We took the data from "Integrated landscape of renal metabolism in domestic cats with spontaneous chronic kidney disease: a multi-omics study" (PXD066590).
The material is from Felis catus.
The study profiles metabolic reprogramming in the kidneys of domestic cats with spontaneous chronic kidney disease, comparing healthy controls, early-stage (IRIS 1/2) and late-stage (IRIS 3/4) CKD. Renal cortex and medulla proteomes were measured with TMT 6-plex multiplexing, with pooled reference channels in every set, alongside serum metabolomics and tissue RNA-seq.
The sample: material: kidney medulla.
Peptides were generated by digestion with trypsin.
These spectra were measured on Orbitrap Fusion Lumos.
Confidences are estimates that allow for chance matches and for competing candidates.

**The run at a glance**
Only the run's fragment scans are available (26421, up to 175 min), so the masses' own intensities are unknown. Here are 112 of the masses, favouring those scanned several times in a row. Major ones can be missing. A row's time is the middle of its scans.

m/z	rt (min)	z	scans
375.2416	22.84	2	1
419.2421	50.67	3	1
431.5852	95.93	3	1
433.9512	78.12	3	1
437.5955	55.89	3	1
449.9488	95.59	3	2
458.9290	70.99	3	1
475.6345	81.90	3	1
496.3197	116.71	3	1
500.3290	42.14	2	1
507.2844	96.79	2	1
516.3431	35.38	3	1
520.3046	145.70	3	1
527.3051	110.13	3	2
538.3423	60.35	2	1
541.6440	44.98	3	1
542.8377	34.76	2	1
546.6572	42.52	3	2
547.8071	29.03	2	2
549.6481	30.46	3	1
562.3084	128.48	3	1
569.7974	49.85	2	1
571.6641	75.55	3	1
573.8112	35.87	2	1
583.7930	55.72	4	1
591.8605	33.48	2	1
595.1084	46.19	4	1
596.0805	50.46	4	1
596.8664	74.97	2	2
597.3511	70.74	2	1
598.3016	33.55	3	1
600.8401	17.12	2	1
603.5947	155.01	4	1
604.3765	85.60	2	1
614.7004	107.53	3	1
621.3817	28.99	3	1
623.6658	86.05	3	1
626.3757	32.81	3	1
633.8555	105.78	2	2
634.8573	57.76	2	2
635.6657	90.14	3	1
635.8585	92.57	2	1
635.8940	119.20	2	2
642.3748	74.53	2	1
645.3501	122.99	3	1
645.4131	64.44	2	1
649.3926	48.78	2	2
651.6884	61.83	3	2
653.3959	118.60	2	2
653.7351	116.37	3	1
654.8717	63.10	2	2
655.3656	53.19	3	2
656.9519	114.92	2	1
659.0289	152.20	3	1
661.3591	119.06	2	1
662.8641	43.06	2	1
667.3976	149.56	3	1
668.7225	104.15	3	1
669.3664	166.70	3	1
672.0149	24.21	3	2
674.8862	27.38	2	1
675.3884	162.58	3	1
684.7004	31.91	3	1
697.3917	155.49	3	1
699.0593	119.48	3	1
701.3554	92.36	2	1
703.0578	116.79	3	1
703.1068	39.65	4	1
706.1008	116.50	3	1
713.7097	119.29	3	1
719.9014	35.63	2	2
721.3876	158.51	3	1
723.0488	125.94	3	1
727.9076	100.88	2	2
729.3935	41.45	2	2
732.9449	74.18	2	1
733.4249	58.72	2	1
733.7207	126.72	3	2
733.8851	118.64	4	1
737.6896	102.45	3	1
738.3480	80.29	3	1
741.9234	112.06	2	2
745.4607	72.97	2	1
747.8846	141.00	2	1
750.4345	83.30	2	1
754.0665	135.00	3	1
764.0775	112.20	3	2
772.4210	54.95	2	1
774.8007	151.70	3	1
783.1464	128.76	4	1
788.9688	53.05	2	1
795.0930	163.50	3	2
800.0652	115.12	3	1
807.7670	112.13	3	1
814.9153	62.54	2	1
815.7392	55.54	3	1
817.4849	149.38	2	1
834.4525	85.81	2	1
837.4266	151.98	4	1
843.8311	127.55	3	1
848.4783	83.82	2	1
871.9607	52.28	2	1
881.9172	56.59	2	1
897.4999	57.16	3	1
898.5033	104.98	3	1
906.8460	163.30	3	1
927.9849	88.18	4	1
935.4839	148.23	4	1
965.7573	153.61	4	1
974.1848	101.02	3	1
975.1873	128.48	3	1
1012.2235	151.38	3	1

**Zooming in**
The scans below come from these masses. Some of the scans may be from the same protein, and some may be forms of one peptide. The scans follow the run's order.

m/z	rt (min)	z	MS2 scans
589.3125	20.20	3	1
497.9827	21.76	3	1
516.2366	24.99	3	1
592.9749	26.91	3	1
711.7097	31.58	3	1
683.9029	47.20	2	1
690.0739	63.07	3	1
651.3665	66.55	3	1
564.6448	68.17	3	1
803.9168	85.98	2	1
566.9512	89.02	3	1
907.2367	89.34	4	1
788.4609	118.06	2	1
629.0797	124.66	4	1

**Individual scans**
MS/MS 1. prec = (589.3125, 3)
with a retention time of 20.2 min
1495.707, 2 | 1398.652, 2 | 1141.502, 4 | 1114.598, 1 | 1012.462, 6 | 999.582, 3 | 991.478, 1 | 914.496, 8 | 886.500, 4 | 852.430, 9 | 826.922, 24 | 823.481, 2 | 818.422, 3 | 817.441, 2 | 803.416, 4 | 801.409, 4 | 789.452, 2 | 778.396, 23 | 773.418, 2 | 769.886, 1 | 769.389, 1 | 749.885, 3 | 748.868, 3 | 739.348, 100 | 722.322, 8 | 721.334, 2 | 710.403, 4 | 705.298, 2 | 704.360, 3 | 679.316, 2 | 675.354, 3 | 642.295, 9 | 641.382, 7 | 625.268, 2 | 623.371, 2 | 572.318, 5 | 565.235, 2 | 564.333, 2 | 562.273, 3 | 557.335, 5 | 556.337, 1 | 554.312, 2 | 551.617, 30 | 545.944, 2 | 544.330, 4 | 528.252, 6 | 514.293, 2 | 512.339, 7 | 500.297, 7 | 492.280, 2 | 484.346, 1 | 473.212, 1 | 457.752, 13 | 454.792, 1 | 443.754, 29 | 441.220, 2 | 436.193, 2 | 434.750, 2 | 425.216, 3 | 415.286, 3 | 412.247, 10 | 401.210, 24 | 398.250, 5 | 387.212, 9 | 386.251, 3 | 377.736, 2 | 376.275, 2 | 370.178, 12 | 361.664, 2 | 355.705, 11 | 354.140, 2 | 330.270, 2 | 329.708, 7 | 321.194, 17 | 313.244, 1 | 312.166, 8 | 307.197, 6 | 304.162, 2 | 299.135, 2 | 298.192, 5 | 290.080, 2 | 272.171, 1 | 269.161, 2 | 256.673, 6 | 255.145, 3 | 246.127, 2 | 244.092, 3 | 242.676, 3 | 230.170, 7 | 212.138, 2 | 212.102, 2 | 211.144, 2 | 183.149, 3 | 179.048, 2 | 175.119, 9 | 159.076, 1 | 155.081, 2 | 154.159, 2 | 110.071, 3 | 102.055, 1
Interpreted peaks:
| m/z | ion |
|---|---|
| 102.06 | immonium E |
| 110.07 | immonium H |
| 155.08 | PG internal |
| 175.12 | y1 |
| 183.15 | a2 |
| 211.14 | b2 |
| 212.10 | PN internal |
| 230.17 | cleaved tag |
| 290.08 | EC[Carbamidomethyl] internal |
| 299.14 | PNS internal |
| 304.16 | y2 |
| 354.14 | SHE internal |
| 361.66 | y6-NH3++ |
| 370.18 | y6++ |
| 377.74 | b5++ |
| 415.29 | GK[TMT6plex] internal |
| 436.19 | PNSH internal |
| 441.22 | y3 |
| 457.75 | b6++ |
| 512.34 | PGK[TMT6plex] internal |
| 514.29 | b7++ |
| 528.25 | y4 |
| 544.33 | GK[TMT6plex]E internal |
| 551.62 | y12+++ |
| 554.31 | b8-NH3++ |
| 565.24 | PNSHE internal |
| 625.27 | y5-NH3 |
| 641.38 | PGK[TMT6plex]E internal |
| 642.30 | y5 |
| 704.36 | GK[TMT6plex]EC[Carbamidomethyl] internal |
| 721.33 | y6-H2O |
| 722.32 | y6-NH3 |
| 739.35 | y6 |
| 749.89 | y10++ |
| 769.39 | y11-H2O++ |
| 769.89 | y11-NH3++ |
| 778.40 | y11++ |
| 801.41 | PGK[TMT6plex]EC[Carbamidomethyl] internal |
| 826.92 | y12++ |
| 852.43 | y7 |
| 886.50 | a6 |
| 914.50 | b6 |
| 1012.46 | y8 |
| 1141.50 | y9 |
Call: IPGK[TMT6plex]EC[Carbamidomethyl]IPNSHER, 99%

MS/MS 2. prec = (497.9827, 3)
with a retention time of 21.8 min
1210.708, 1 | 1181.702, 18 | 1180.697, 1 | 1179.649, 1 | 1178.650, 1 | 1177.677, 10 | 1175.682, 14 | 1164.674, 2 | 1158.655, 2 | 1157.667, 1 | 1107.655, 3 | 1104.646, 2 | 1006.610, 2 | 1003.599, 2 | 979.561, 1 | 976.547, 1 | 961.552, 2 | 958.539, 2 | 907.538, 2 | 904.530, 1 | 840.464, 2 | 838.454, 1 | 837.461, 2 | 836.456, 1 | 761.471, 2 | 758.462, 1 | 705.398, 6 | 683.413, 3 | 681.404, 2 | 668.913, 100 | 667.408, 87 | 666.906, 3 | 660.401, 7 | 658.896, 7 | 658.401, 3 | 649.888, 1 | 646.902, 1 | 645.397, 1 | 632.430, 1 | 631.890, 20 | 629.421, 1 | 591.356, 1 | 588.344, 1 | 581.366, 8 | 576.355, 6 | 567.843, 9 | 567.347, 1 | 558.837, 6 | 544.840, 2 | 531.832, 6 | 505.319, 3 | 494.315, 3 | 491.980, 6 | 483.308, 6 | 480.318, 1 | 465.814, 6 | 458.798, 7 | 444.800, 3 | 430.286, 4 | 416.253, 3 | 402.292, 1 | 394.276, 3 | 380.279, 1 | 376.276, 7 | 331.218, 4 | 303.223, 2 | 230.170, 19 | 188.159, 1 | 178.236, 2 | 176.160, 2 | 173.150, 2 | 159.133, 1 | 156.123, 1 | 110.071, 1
Interpreted peaks:
| m/z | ion |
|---|---|
| 230.17 | cleaved tag |
| 303.22 | a1 |
| 331.22 | b1 |
| 376.28 | y1 |
| 394.28 | b3++ |
| 402.29 | a2 |
| 430.29 | b2 |
| 458.80 | b4++ |
| 491.98 | precursor-H2O+++ |
| 494.32 | b5++ |
| 505.32 | y2 |
| 531.83 | y5++ |
| 558.84 | b6++ |
| 576.36 | y3 |
| 581.37 | y6++ |
| 705.40 | y4 |
Call: [TMT6plex]-TVK[TMT6plex]EAEK[TMT6plex], 99%

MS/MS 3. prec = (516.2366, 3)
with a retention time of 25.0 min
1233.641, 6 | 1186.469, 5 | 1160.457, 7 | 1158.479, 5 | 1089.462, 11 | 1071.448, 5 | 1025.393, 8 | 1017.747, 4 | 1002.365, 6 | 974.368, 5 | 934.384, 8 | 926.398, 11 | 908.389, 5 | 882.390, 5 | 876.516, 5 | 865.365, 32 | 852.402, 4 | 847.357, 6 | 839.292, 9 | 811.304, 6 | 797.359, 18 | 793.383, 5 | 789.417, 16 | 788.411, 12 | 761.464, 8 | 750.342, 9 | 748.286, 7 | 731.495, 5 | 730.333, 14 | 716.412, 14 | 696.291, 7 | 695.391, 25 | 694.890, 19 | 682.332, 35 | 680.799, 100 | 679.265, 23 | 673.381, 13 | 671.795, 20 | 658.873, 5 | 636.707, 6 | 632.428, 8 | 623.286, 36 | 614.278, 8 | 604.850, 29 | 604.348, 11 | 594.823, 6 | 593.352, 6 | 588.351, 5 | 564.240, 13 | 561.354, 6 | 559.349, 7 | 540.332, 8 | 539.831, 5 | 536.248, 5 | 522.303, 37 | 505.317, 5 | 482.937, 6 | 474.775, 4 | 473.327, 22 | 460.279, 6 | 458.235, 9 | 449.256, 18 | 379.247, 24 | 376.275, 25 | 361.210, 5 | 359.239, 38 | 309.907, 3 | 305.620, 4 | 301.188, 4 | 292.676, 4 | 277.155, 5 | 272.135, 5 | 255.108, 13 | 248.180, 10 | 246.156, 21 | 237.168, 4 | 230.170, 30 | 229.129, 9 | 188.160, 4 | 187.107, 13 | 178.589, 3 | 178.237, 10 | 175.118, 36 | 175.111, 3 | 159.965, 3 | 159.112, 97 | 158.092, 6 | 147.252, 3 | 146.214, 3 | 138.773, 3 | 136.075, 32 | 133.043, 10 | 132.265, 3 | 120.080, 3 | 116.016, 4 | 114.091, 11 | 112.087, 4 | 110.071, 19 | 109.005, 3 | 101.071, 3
Interpreted peaks:
| m/z | ion |
|---|---|
| 112.09 | immonium R-NH3 |
| 133.04 | immonium C(cam) |
| 136.08 | immonium Y |
| 158.09 | y1-NH3 |
| 159.11 | a2 |
| 175.12 | y1 |
| 187.11 | b2 |
| 229.13 | y2-NH3 |
| 246.16 | y2 |
| 272.14 | DR internal |
| 277.16 | YL internal |
| 359.24 | y3 |
| 458.24 | b4 |
| 522.30 | y4 |
| 564.24 | DRYE internal |
| 614.28 | y9-H2O++ |
| 623.29 | y9++ |
| 671.80 | y10-H2O++ |
| 680.80 | y10++ |
| 682.33 | y5 |
| 730.33 | y11++ |
| 750.34 | b6 |
| 797.36 | y6 |
| 847.36 | b7-H2O |
| 865.37 | b7 |
| 908.39 | y7-H2O |
| 926.40 | y7 |
| 1025.39 | b8 |
| 1071.45 | y8-H2O |
| 1089.46 | y8 |
Call: SVDRYEDC[Carbamidomethyl]YLAR, 99%

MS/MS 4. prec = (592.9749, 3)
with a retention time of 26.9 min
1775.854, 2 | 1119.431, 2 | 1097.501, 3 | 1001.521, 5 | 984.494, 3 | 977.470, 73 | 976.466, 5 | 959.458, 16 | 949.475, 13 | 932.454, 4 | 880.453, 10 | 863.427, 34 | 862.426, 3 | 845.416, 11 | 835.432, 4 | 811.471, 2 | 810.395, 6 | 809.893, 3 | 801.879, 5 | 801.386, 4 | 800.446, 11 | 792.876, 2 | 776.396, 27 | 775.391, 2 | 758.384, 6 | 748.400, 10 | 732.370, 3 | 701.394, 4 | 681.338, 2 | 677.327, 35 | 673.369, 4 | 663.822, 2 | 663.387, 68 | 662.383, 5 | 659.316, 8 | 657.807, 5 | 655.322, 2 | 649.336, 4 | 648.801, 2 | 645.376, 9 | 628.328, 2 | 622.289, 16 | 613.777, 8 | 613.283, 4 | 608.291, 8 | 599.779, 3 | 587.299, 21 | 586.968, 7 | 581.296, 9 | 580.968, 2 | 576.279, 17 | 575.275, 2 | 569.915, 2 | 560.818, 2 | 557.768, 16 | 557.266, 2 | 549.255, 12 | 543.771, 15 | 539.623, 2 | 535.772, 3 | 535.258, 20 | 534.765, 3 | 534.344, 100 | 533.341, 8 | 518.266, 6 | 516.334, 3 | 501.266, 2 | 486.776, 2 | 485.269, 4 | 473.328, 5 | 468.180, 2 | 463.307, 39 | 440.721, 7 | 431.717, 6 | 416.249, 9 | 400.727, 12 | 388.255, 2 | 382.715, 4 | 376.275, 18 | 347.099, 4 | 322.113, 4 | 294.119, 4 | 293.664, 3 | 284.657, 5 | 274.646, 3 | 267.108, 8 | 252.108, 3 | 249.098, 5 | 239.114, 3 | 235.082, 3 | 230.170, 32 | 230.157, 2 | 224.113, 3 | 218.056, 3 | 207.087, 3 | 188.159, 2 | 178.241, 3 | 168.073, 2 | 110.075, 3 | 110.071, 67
Interpreted peaks:
| m/z | ion |
|---|---|
| 110.07 | immonium H |
| 224.11 | NH-CO internal |
| 230.17 | cleaved tag |
| 239.11 | HE-CO internal |
| 249.10 | HE-H2O internal |
| 252.11 | NH internal |
| 267.11 | HE internal |
| 376.28 | y1 |
| 388.26 | a1 |
| 400.73 | y5++ |
| 416.25 | b1 |
| 463.31 | y2 |
| 468.18 | SNHE internal |
| 501.27 | y7++ |
| 516.33 | y3-H2O |
| 534.34 | y3 |
| 549.26 | b7-NH3++ |
| 557.77 | b7++ |
| 576.28 | b2 |
| 586.97 | precursor-H2O+++ |
| 587.30 | precursor-NH3+++ |
| 613.28 | b8-H2O++ |
| 613.78 | b8-NH3++ |
| 622.29 | b8++ |
| 645.38 | y4-H2O |
| 648.80 | b9-H2O++ |
| 649.34 | a3 |
| 657.81 | b9++ |
| 659.32 | b3-H2O |
| 663.39 | y4 |
| 677.33 | b3 |
| 681.34 | y10++ |
| 748.40 | a4 |
| 758.38 | b4-H2O |
| 776.40 | b4 |
| 800.45 | y5 |
| 835.43 | a5 |
| 845.42 | b5-H2O |
| 863.43 | b5 |
| 949.48 | a6 |
| 959.46 | b6-H2O |
| 977.47 | b6 |
| 984.49 | y7-NH3 |
| 1001.52 | y7 |
| 1097.50 | b7-NH3 |
Call: [TMT6plex]-WC[Carbamidomethyl]TVSNHEASK[TMT6plex], 99%

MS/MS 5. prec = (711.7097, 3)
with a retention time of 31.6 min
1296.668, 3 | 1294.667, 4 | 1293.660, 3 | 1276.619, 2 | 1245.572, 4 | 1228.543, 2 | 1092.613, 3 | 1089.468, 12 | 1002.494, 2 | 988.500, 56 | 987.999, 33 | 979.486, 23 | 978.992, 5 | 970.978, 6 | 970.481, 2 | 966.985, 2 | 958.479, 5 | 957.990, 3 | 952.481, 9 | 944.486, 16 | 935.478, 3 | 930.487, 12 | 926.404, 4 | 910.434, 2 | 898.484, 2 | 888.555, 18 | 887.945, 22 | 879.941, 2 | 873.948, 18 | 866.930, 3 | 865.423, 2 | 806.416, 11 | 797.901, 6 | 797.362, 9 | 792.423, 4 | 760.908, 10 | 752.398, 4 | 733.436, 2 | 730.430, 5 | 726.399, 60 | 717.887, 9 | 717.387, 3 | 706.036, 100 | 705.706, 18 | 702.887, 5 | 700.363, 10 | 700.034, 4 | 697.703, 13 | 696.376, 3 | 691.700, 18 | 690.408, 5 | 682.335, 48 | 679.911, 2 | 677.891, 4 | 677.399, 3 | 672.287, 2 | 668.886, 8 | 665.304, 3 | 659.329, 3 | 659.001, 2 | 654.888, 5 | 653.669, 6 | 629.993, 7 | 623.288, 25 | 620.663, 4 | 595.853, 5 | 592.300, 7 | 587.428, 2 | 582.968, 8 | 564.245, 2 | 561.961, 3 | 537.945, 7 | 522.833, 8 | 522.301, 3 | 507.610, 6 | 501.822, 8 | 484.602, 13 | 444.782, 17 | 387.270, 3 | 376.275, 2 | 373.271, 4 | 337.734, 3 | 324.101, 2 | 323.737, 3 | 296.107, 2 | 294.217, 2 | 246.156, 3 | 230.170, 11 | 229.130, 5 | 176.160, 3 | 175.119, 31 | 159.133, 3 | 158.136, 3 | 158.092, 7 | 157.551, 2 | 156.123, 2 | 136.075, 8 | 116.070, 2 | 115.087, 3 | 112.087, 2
Relative to scan 3, this peptide measures about 586.42 Da heavier. The peaks in common include scan 3's y1, y2, y4, y5, y6, y7, y8 and y9++.
Interpreted peaks:
| m/z | ion |
|---|---|
| 112.09 | immonium R-NH3 |
| 136.08 | immonium Y |
| 158.09 | y1-NH3 |
| 175.12 | y1 |
| 229.13 | y2-NH3 |
| 230.17 | cleaved tag |
| 246.16 | y2 |
| 294.22 | b1++ |
| 296.11 | C[Carbamidomethyl]Y-CO internal |
| 324.10 | C[Carbamidomethyl]Y internal |
| 337.73 | b2++ |
| 387.27 | b3++ |
| 444.78 | b4++ |
| 522.30 | y4 |
| 522.83 | b5++ |
| 564.25 | DRYE internal |
| 587.43 | b1 |
| 595.85 | b6-NH3++ |
| 623.29 | y9++ |
| 665.30 | y5-NH3 |
| 668.89 | b7++ |
| 672.29 | y10-NH3++ |
| 682.34 | y5 |
| 705.71 | precursor-H2O+++ |
| 706.04 | precursor-NH3+++ |
| 717.39 | b8-H2O++ |
| 717.89 | b8-NH3++ |
| 726.40 | b8++ |
| 797.36 | y6 |
| 797.90 | b9-NH3++ |
| 806.42 | b9++ |
| 887.95 | b10++ |
| 888.56 | b4 |
| 926.40 | y7 |
| 935.48 | b11-H2O++ |
| 944.49 | b11++ |
| 1089.47 | y8 |
| 1228.54 | y9-NH3 |
| 1245.57 | y9 |
Call: [TMT6plex]-K[TMT6plex]SVDRYEDC[Carbamidomethyl]YLAR, 99%

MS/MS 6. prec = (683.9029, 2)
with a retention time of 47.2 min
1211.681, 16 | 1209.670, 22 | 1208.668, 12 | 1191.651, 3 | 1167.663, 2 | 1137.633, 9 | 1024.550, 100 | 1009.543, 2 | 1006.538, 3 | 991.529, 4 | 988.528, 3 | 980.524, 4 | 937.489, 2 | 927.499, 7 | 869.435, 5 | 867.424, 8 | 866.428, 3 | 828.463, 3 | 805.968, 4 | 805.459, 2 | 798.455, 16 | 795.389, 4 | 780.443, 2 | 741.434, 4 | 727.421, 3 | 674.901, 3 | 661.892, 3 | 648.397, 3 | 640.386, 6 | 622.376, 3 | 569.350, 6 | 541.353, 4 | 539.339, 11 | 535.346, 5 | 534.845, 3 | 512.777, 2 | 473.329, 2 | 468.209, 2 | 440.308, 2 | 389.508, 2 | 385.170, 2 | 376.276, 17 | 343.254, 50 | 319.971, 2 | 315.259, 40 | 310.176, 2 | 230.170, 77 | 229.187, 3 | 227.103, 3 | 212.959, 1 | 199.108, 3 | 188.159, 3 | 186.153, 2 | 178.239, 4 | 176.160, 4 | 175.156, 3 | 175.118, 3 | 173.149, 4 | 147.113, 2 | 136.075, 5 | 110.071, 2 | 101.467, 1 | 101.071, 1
Interpreted peaks:
| m/z | ion |
|---|---|
| 136.08 | immonium Y |
| 199.11 | PE-CO internal |
| 227.10 | PE internal |
| 230.17 | cleaved tag |
| 315.26 | a1 |
| 343.25 | b1 |
| 376.28 | y1 |
| 385.17 | PEGT internal |
| 440.31 | b2 |
| 512.78 | y7++ |
| 539.34 | y2 |
| 541.35 | a3 |
| 569.35 | b3 |
| 622.38 | y3-H2O |
| 640.39 | y3 |
| 674.90 | precursor-H2O++ |
| 727.42 | b5 |
| 741.43 | y4 |
| 780.44 | y5-H2O |
| 798.46 | y5 |
| 828.46 | b6 |
| 927.50 | y6 |
| 991.53 | b7 |
| 1006.54 | y7-H2O |
| 1024.55 | y7 |
Call: [TMT6plex]-LPEGTTYK[TMT6plex], 99%

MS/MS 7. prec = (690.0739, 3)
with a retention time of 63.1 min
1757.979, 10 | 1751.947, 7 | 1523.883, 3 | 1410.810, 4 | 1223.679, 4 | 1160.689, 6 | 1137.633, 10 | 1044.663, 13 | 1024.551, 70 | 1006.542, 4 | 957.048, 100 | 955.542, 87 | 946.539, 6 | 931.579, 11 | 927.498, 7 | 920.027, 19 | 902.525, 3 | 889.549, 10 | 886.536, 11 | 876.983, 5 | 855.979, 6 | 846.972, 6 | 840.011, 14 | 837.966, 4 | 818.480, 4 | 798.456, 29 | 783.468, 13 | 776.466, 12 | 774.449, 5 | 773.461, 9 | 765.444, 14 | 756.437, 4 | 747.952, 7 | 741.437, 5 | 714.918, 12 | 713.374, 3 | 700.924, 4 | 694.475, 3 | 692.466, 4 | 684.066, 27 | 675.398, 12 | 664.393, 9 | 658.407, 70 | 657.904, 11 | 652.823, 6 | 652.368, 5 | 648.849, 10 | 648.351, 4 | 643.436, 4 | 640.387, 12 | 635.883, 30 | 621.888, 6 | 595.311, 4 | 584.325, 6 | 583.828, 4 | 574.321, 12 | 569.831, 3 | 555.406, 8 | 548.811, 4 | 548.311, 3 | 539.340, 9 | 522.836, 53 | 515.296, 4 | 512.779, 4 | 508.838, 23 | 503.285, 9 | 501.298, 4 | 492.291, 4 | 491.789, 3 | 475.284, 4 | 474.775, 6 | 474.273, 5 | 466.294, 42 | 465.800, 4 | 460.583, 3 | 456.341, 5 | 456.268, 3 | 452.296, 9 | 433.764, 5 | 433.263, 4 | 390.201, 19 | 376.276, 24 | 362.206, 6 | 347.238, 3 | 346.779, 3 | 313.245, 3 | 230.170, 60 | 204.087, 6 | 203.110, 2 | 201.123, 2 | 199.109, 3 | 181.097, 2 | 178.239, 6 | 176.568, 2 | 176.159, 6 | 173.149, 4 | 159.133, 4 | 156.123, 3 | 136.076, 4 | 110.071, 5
Relative to scan 6, the neutral mass is about 701.41 Da heavier. Shared peaks include that scan's y1, y2, y3, y4, y5, y6, y7 and y7++. Shifted by that mass: that scan's b1 to 1044.66 (b5 here).
Interpreted peaks:
| m/z | ion |
|---|---|
| 136.08 | immonium Y |
| 230.17 | cleaved tag |
| 362.21 | a1 |
| 376.28 | y1 |
| 390.20 | b1 |
| 466.29 | b4++ |
| 503.29 | b2 |
| 512.78 | y7++ |
| 522.84 | b5++ |
| 539.34 | y2 |
| 574.32 | b3 |
| 635.88 | b7++ |
| 640.39 | y3 |
| 664.39 | b8++ |
| 684.07 | precursor-H2O+++ |
| 714.92 | b9++ |
| 741.44 | y4 |
| 747.95 | y9++ |
| 756.44 | b10-H2O++ |
| 765.44 | b10++ |
| 783.47 | y10++ |
| 798.46 | y5 |
| 837.97 | b11-H2O++ |
| 840.01 | y11++ |
| 846.97 | b11++ |
| 927.50 | y6 |
| 931.58 | b4 |
| 1006.54 | y7-H2O |
| 1024.55 | y7 |
| 1044.66 | b5 |
| 1137.63 | y8 |
| 1410.81 | b9-H2O |
Call: [TMT6plex]-C[Carbamidomethyl]LAK[TMT6plex]LPEGTTYK[TMT6plex], 99%

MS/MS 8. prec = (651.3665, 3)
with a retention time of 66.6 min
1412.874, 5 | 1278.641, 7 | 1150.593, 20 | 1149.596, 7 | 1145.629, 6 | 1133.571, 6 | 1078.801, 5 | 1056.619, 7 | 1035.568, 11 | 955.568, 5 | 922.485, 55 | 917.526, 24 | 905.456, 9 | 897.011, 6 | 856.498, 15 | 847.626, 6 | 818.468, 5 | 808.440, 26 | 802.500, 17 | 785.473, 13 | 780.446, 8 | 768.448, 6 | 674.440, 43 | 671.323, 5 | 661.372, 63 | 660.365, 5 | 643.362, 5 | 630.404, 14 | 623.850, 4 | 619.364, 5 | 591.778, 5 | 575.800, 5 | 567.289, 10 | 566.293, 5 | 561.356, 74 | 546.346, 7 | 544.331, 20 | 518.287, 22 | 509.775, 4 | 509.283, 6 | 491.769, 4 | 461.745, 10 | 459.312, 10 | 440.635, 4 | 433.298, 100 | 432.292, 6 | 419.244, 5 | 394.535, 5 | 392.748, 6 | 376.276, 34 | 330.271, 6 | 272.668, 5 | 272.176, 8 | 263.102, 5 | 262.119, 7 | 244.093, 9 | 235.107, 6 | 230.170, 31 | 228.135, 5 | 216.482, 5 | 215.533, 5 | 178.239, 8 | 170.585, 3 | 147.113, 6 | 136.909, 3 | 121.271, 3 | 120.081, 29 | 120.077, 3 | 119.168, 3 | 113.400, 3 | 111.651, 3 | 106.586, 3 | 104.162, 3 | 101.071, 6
Interpreted peaks:
| m/z | ion |
|---|---|
| 101.07 | immonium Q |
| 120.08 | immonium F |
| 228.14 | NL internal |
| 230.17 | cleaved tag |
| 235.11 | DF-CO internal |
| 244.09 | DQ internal |
| 262.12 | FN internal |
| 263.10 | DF internal |
| 272.67 | y3-NH3++ |
| 330.27 | a1 |
| 376.28 | y1 |
| 433.30 | y2 |
| 459.31 | b2 |
| 461.75 | b6++ |
| 509.28 | b7-H2O++ |
| 509.78 | b7-NH3++ |
| 518.29 | b7++ |
| 544.33 | y3-NH3 |
| 546.35 | b3 |
| 561.36 | y3 |
| 567.29 | b8-NH3++ |
| 575.80 | b8++ |
| 643.36 | b4-H2O |
| 661.37 | b4 |
| 674.44 | y4 |
| 780.45 | a5 |
| 785.47 | y5-NH3 |
| 802.50 | y5 |
| 808.44 | b5 |
| 905.46 | b6-NH3 |
| 917.53 | y6 |
| 922.49 | b6 |
| 1035.57 | b7 |
| 1133.57 | b8-NH3 |
| 1150.59 | b8 |
Call: K[TMT6plex]TSDFNLDQLQGK[TMT6plex], 50%; alternatively [TMT6plex]-KTSDFNLDQLQGK[TMT6plex], 50%

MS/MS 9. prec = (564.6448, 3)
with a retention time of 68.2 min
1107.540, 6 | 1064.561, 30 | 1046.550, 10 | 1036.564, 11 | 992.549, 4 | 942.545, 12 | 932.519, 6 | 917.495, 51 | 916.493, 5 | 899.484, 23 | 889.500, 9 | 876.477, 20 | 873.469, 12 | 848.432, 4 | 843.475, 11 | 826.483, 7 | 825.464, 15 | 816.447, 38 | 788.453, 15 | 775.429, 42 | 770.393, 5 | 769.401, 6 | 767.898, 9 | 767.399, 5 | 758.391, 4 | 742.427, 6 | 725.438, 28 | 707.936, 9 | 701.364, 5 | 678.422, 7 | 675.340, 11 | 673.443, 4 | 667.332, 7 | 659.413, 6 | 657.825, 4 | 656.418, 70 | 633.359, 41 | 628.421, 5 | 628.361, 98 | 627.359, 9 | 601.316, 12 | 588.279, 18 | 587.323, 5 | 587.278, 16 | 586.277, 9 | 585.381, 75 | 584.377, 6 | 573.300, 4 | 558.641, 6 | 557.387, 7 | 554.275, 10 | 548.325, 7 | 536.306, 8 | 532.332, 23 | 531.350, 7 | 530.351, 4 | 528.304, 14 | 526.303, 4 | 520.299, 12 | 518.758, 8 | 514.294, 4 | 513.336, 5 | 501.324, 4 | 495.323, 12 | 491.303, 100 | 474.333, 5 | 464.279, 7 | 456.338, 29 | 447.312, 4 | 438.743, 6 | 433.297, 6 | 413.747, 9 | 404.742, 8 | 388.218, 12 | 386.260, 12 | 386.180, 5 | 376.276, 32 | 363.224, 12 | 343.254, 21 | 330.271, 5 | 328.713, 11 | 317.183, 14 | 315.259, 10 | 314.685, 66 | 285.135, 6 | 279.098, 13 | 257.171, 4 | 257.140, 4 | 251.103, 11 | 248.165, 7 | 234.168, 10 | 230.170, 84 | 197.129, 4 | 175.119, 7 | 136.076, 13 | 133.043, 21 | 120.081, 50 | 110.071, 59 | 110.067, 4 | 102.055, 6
Interpreted peaks:
| m/z | ion |
|---|---|
| 102.06 | immonium E |
| 110.07 | immonium H |
| 120.08 | immonium F |
| 133.04 | immonium C(cam) |
| 230.17 | cleaved tag |
| 257.14 | FH-CO internal |
| 285.14 | FH internal |
| 314.69 | y3++ |
| 315.26 | a1 |
| 343.25 | b1 |
| 386.18 | TFH internal |
| 388.22 | y4++ |
| 438.74 | y5++ |
| 456.34 | b2 |
| 491.30 | y2 |
| 495.32 | HK[TMT6plex] internal |
| 518.76 | y6++ |
| 554.28 | y7++ |
| 557.39 | a3 |
| 558.64 | precursor-H2O+++ |
| 585.38 | b3 |
| 601.32 | b8++ |
| 628.36 | y3 |
| 628.42 | a4 |
| 656.42 | b4 |
| 675.34 | y9++ |
| 775.43 | y4 |
| 788.45 | a5 |
| 816.45 | b5 |
| 876.48 | y5 |
| 889.50 | a6 |
| 899.48 | b6-H2O |
| 917.50 | b6 |
| 1036.56 | a7 |
| 1046.55 | b7-H2O |
| 1064.56 | b7 |
| 1107.54 | y7 |
Call: [TMT6plex]-LLEAC[Carbamidomethyl]TFHK[TMT6plex]D, 99%

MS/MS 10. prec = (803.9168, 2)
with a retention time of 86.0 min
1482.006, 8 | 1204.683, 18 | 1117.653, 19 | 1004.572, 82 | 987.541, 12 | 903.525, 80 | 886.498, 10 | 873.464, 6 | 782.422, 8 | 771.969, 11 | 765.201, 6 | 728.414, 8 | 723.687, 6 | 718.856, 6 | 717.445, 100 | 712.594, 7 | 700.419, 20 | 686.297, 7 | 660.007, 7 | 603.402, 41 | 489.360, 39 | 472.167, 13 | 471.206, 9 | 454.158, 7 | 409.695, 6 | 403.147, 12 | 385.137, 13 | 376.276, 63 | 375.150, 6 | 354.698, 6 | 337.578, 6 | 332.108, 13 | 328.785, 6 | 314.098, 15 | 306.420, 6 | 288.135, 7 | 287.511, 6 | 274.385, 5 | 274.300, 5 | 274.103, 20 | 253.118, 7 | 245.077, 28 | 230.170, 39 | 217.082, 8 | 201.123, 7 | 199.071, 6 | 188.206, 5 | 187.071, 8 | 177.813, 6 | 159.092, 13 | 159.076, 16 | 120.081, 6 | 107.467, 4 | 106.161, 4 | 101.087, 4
Interpreted peaks:
| m/z | ion |
|---|---|
| 159.08 | b2 |
| 159.09 | immonium W |
| 187.07 | AD internal |
| 199.07 | ES-H2O internal |
| 201.12 | SL internal |
| 217.08 | ES internal |
| 230.17 | cleaved tag |
| 245.08 | DE internal |
| 274.10 | b3 |
| 288.14 | TW internal |
| 314.10 | DES-H2O internal |
| 332.11 | DES internal |
| 375.15 | a4 |
| 376.28 | y1 |
| 385.14 | b4-H2O |
| 403.15 | b4 |
| 472.17 | b5-H2O |
| 489.36 | y2 |
| 603.40 | y3 |
| 686.30 | b7-H2O |
| 700.42 | y4-NH3 |
| 717.45 | y4 |
| 886.50 | y5-NH3 |
| 903.53 | y5 |
| 987.54 | y6-NH3 |
| 1004.57 | y6 |
| 1117.65 | y7 |
| 1204.68 | y8 |
Call: SADESLTWNNLK[TMT6plex], 99%

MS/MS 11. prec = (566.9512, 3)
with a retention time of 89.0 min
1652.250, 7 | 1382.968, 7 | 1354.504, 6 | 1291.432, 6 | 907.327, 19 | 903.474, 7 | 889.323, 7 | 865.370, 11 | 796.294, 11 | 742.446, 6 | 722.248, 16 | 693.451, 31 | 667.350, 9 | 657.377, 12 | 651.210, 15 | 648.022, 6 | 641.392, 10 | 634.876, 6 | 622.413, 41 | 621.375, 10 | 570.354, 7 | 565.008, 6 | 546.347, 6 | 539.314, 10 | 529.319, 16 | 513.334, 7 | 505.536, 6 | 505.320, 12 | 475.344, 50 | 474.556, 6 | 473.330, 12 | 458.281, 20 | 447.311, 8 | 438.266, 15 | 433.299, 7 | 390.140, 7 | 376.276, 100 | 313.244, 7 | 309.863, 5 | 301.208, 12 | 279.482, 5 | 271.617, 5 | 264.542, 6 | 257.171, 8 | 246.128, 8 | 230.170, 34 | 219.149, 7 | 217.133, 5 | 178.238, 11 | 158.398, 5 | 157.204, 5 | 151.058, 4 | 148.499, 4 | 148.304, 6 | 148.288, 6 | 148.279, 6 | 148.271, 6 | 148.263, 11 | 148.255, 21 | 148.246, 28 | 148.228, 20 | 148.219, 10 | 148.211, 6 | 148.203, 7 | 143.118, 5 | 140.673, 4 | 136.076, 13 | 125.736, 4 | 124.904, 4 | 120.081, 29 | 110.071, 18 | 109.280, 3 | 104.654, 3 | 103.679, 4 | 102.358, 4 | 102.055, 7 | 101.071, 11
Interpreted peaks:
| m/z | ion |
|---|---|
| 101.07 | immonium Q |
| 120.08 | immonium F |
| 230.17 | cleaved tag |
| 246.13 | a2 |
| 376.28 | y1 |
| 475.34 | y2 |
| 622.41 | y3 |
| 651.21 | b5 |
| 693.45 | y4 |
| 722.25 | b6 |
| 889.32 | b8-H2O |
| 907.33 | b8 |
Call: C[Carbamidomethyl]LM[Oxidation]DDAGQVAFVK[TMT6plex], 99%

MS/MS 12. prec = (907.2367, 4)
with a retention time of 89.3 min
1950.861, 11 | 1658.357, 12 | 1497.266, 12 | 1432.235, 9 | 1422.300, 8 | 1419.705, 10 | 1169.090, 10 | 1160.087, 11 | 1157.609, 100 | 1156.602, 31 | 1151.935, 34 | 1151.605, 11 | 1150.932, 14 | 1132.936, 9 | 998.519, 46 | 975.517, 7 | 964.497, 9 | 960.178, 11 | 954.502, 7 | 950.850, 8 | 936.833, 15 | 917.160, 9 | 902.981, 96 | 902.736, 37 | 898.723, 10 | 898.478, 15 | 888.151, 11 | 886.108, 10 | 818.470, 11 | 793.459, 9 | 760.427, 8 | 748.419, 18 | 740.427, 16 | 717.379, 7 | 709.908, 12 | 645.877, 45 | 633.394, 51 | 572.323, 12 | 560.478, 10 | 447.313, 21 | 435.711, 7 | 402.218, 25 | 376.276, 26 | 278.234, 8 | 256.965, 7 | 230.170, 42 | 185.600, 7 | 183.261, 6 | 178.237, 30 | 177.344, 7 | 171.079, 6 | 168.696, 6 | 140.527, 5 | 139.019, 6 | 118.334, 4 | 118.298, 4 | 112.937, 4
Interpreted peaks:
| m/z | ion |
|---|---|
| 230.17 | cleaved tag |
| 376.28 | y1 |
| 402.22 | b2 |
| 447.31 | y2 |
| 572.32 | b4 |
| 633.39 | y3 |
| 645.88 | b8++ |
| 709.91 | b9++ |
| 740.43 | b14+++ |
| 748.42 | y4 |
| 760.43 | b10++ |
| 818.47 | b6 |
| 888.15 | b19+++ |
| 902.74 | precursor-H2O++++ |
| 902.98 | precursor-NH3++++ |
| 917.16 | b20+++ |
| 936.83 | y19+++ |
| 960.18 | b21+++ |
| 964.50 | y6 |
| 998.52 | b22+++ |
| 1160.09 | y17-NH3++ |
| 1497.27 | b22++ |
Call: [TMT6plex]-GDVAFVK[TMT6plex]DQTVK[TMT6plex]ENTGGNNSEDWAK[TMT6plex], 99%

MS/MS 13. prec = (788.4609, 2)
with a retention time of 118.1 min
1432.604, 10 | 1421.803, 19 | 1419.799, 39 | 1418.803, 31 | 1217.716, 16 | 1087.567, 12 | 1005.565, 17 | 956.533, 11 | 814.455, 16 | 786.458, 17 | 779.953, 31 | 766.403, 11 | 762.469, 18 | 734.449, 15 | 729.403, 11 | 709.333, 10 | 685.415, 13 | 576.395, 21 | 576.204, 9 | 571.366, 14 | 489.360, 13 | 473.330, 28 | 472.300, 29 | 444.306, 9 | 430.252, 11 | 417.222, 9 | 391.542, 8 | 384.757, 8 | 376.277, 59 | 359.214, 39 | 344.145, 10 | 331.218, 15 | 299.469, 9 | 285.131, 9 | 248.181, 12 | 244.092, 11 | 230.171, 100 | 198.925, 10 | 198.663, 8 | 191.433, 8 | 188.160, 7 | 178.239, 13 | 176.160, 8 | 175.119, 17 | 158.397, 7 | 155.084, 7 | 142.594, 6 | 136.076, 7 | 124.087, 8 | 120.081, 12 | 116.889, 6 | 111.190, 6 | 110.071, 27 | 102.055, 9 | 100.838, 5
Interpreted peaks:
| m/z | ion |
|---|---|
| 102.06 | immonium E |
| 230.17 | cleaved tag |
| 331.22 | a1 |
| 359.21 | b1 |
| 376.28 | y1 |
| 444.31 | a2 |
| 472.30 | b2 |
| 489.36 | y2 |
| 571.37 | b3 |
| 576.40 | y3 |
| 685.42 | b4 |
| 762.47 | y4 |
| 779.95 | precursor-NH3++ |
| 786.46 | a5 |
| 814.46 | b5 |
| 1005.57 | y6 |
| 1087.57 | b7 |
| 1217.72 | y8 |
Call: [TMT6plex]-ELVNEWSLK[TMT6plex], 99%

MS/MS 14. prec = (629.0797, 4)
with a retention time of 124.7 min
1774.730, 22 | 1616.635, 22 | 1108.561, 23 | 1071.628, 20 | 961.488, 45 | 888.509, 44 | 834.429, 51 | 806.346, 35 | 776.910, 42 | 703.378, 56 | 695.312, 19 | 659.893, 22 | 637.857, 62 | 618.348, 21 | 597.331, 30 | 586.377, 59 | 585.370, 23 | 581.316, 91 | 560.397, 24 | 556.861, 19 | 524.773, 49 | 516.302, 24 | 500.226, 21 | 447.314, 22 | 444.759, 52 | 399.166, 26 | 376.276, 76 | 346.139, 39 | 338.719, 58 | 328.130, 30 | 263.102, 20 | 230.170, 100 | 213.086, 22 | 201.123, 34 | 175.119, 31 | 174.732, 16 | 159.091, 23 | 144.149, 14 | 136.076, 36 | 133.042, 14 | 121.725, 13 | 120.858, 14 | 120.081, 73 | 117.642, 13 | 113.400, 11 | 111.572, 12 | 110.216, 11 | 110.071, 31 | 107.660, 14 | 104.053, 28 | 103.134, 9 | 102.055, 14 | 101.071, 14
Interpreted peaks:
| m/z | ion |
|---|---|
| 102.06 | immonium E |
| 104.05 | immonium M |
| 120.08 | immonium F |
| 133.04 | immonium C(cam) |
| 201.12 | a2 |
| 213.09 | PD internal |
| 230.17 | cleaved tag |
| 263.10 | DF internal |
| 338.72 | y4++ |
| 376.28 | y1 |
| 444.76 | y6++ |
| 524.77 | y7++ |
| 581.32 | y8++ |
| 586.38 | b3 |
| 618.35 | K[TMT6plex]ME internal |
| 637.86 | y9++ |
| 703.38 | y10++ |
| 776.91 | y11++ |
| 834.43 | y12++ |
| 888.51 | y6 |
| 961.49 | b6 |
| 1108.56 | b7 |
Call: DLK[TMT6plex]MEDFMLLC[Carbamidomethyl]PDGSRK[TMT6plex], 99%

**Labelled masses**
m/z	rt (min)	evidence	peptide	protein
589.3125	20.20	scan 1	IPGK[TMT6plex]EC[Carbamidomethyl]IPNSHER	Serotransferrin (A0ABI7XZV6)
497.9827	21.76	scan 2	[TMT6plex]-TVK[TMT6plex]EAEK[TMT6plex]	Serotransferrin (A0ABI7XZV6)
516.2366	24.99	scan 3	SVDRYEDC[Carbamidomethyl]YLAR	Serotransferrin (A0ABI7XZV6)
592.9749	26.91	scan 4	[TMT6plex]-WC[Carbamidomethyl]TVSNHEASK[TMT6plex]	Serotransferrin (A0ABI7XZV6)
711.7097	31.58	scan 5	[TMT6plex]-K[TMT6plex]SVDRYEDC[Carbamidomethyl]YLAR	Serotransferrin (A0ABI7XZV6)
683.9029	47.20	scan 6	[TMT6plex]-LPEGTTYK[TMT6plex]	Serotransferrin (A0ABI7XZV6)
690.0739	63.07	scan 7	[TMT6plex]-C[Carbamidomethyl]LAK[TMT6plex]LPEGTTYK[TMT6plex]	Serotransferrin (A0ABI7XZV6)
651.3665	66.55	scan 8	K[TMT6plex]TSDFNLDQLQGK[TMT6plex] (site uncertain)	Serotransferrin (A0ABI7XZV6)
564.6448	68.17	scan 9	[TMT6plex]-LLEAC[Carbamidomethyl]TFHK[TMT6plex]D	Serotransferrin (A0ABI7XZV6)
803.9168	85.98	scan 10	SADESLTWNNLK[TMT6plex]	Serotransferrin (A0ABI7XZV6)
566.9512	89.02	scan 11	C[Carbamidomethyl]LM[Oxidation]DDAGQVAFVK[TMT6plex]	Serotransferrin (A0ABI7XZV6)
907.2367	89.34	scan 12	[TMT6plex]-GDVAFVK[TMT6plex]DQTVK[TMT6plex]ENTGGNNSEDWAK[TMT6plex]	Serotransferrin (A0ABI7XZV6)
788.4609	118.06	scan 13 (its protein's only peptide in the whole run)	[TMT6plex]-ELVNEWSLK[TMT6plex]	Charged multivesicular body protein 3 (A0ABI7VYB7) (rests on one peptide)
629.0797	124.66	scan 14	DLK[TMT6plex]MEDFMLLC[Carbamidomethyl]PDGSRK[TMT6plex]	Serotransferrin (A0ABI7XZV6)

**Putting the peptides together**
- Scans 1, 2, 3, 4, 5, 6, 7, 8, 9, 10, 11, 12 and 14: 13 peptides of Serotransferrin (TF, A0ABI7XZV6). These scans cover residues 28-38, 122-134, 218-230, 257-269, 460-471, 530-542, 557-605, 666-677 and 699-708 of its 708 residues.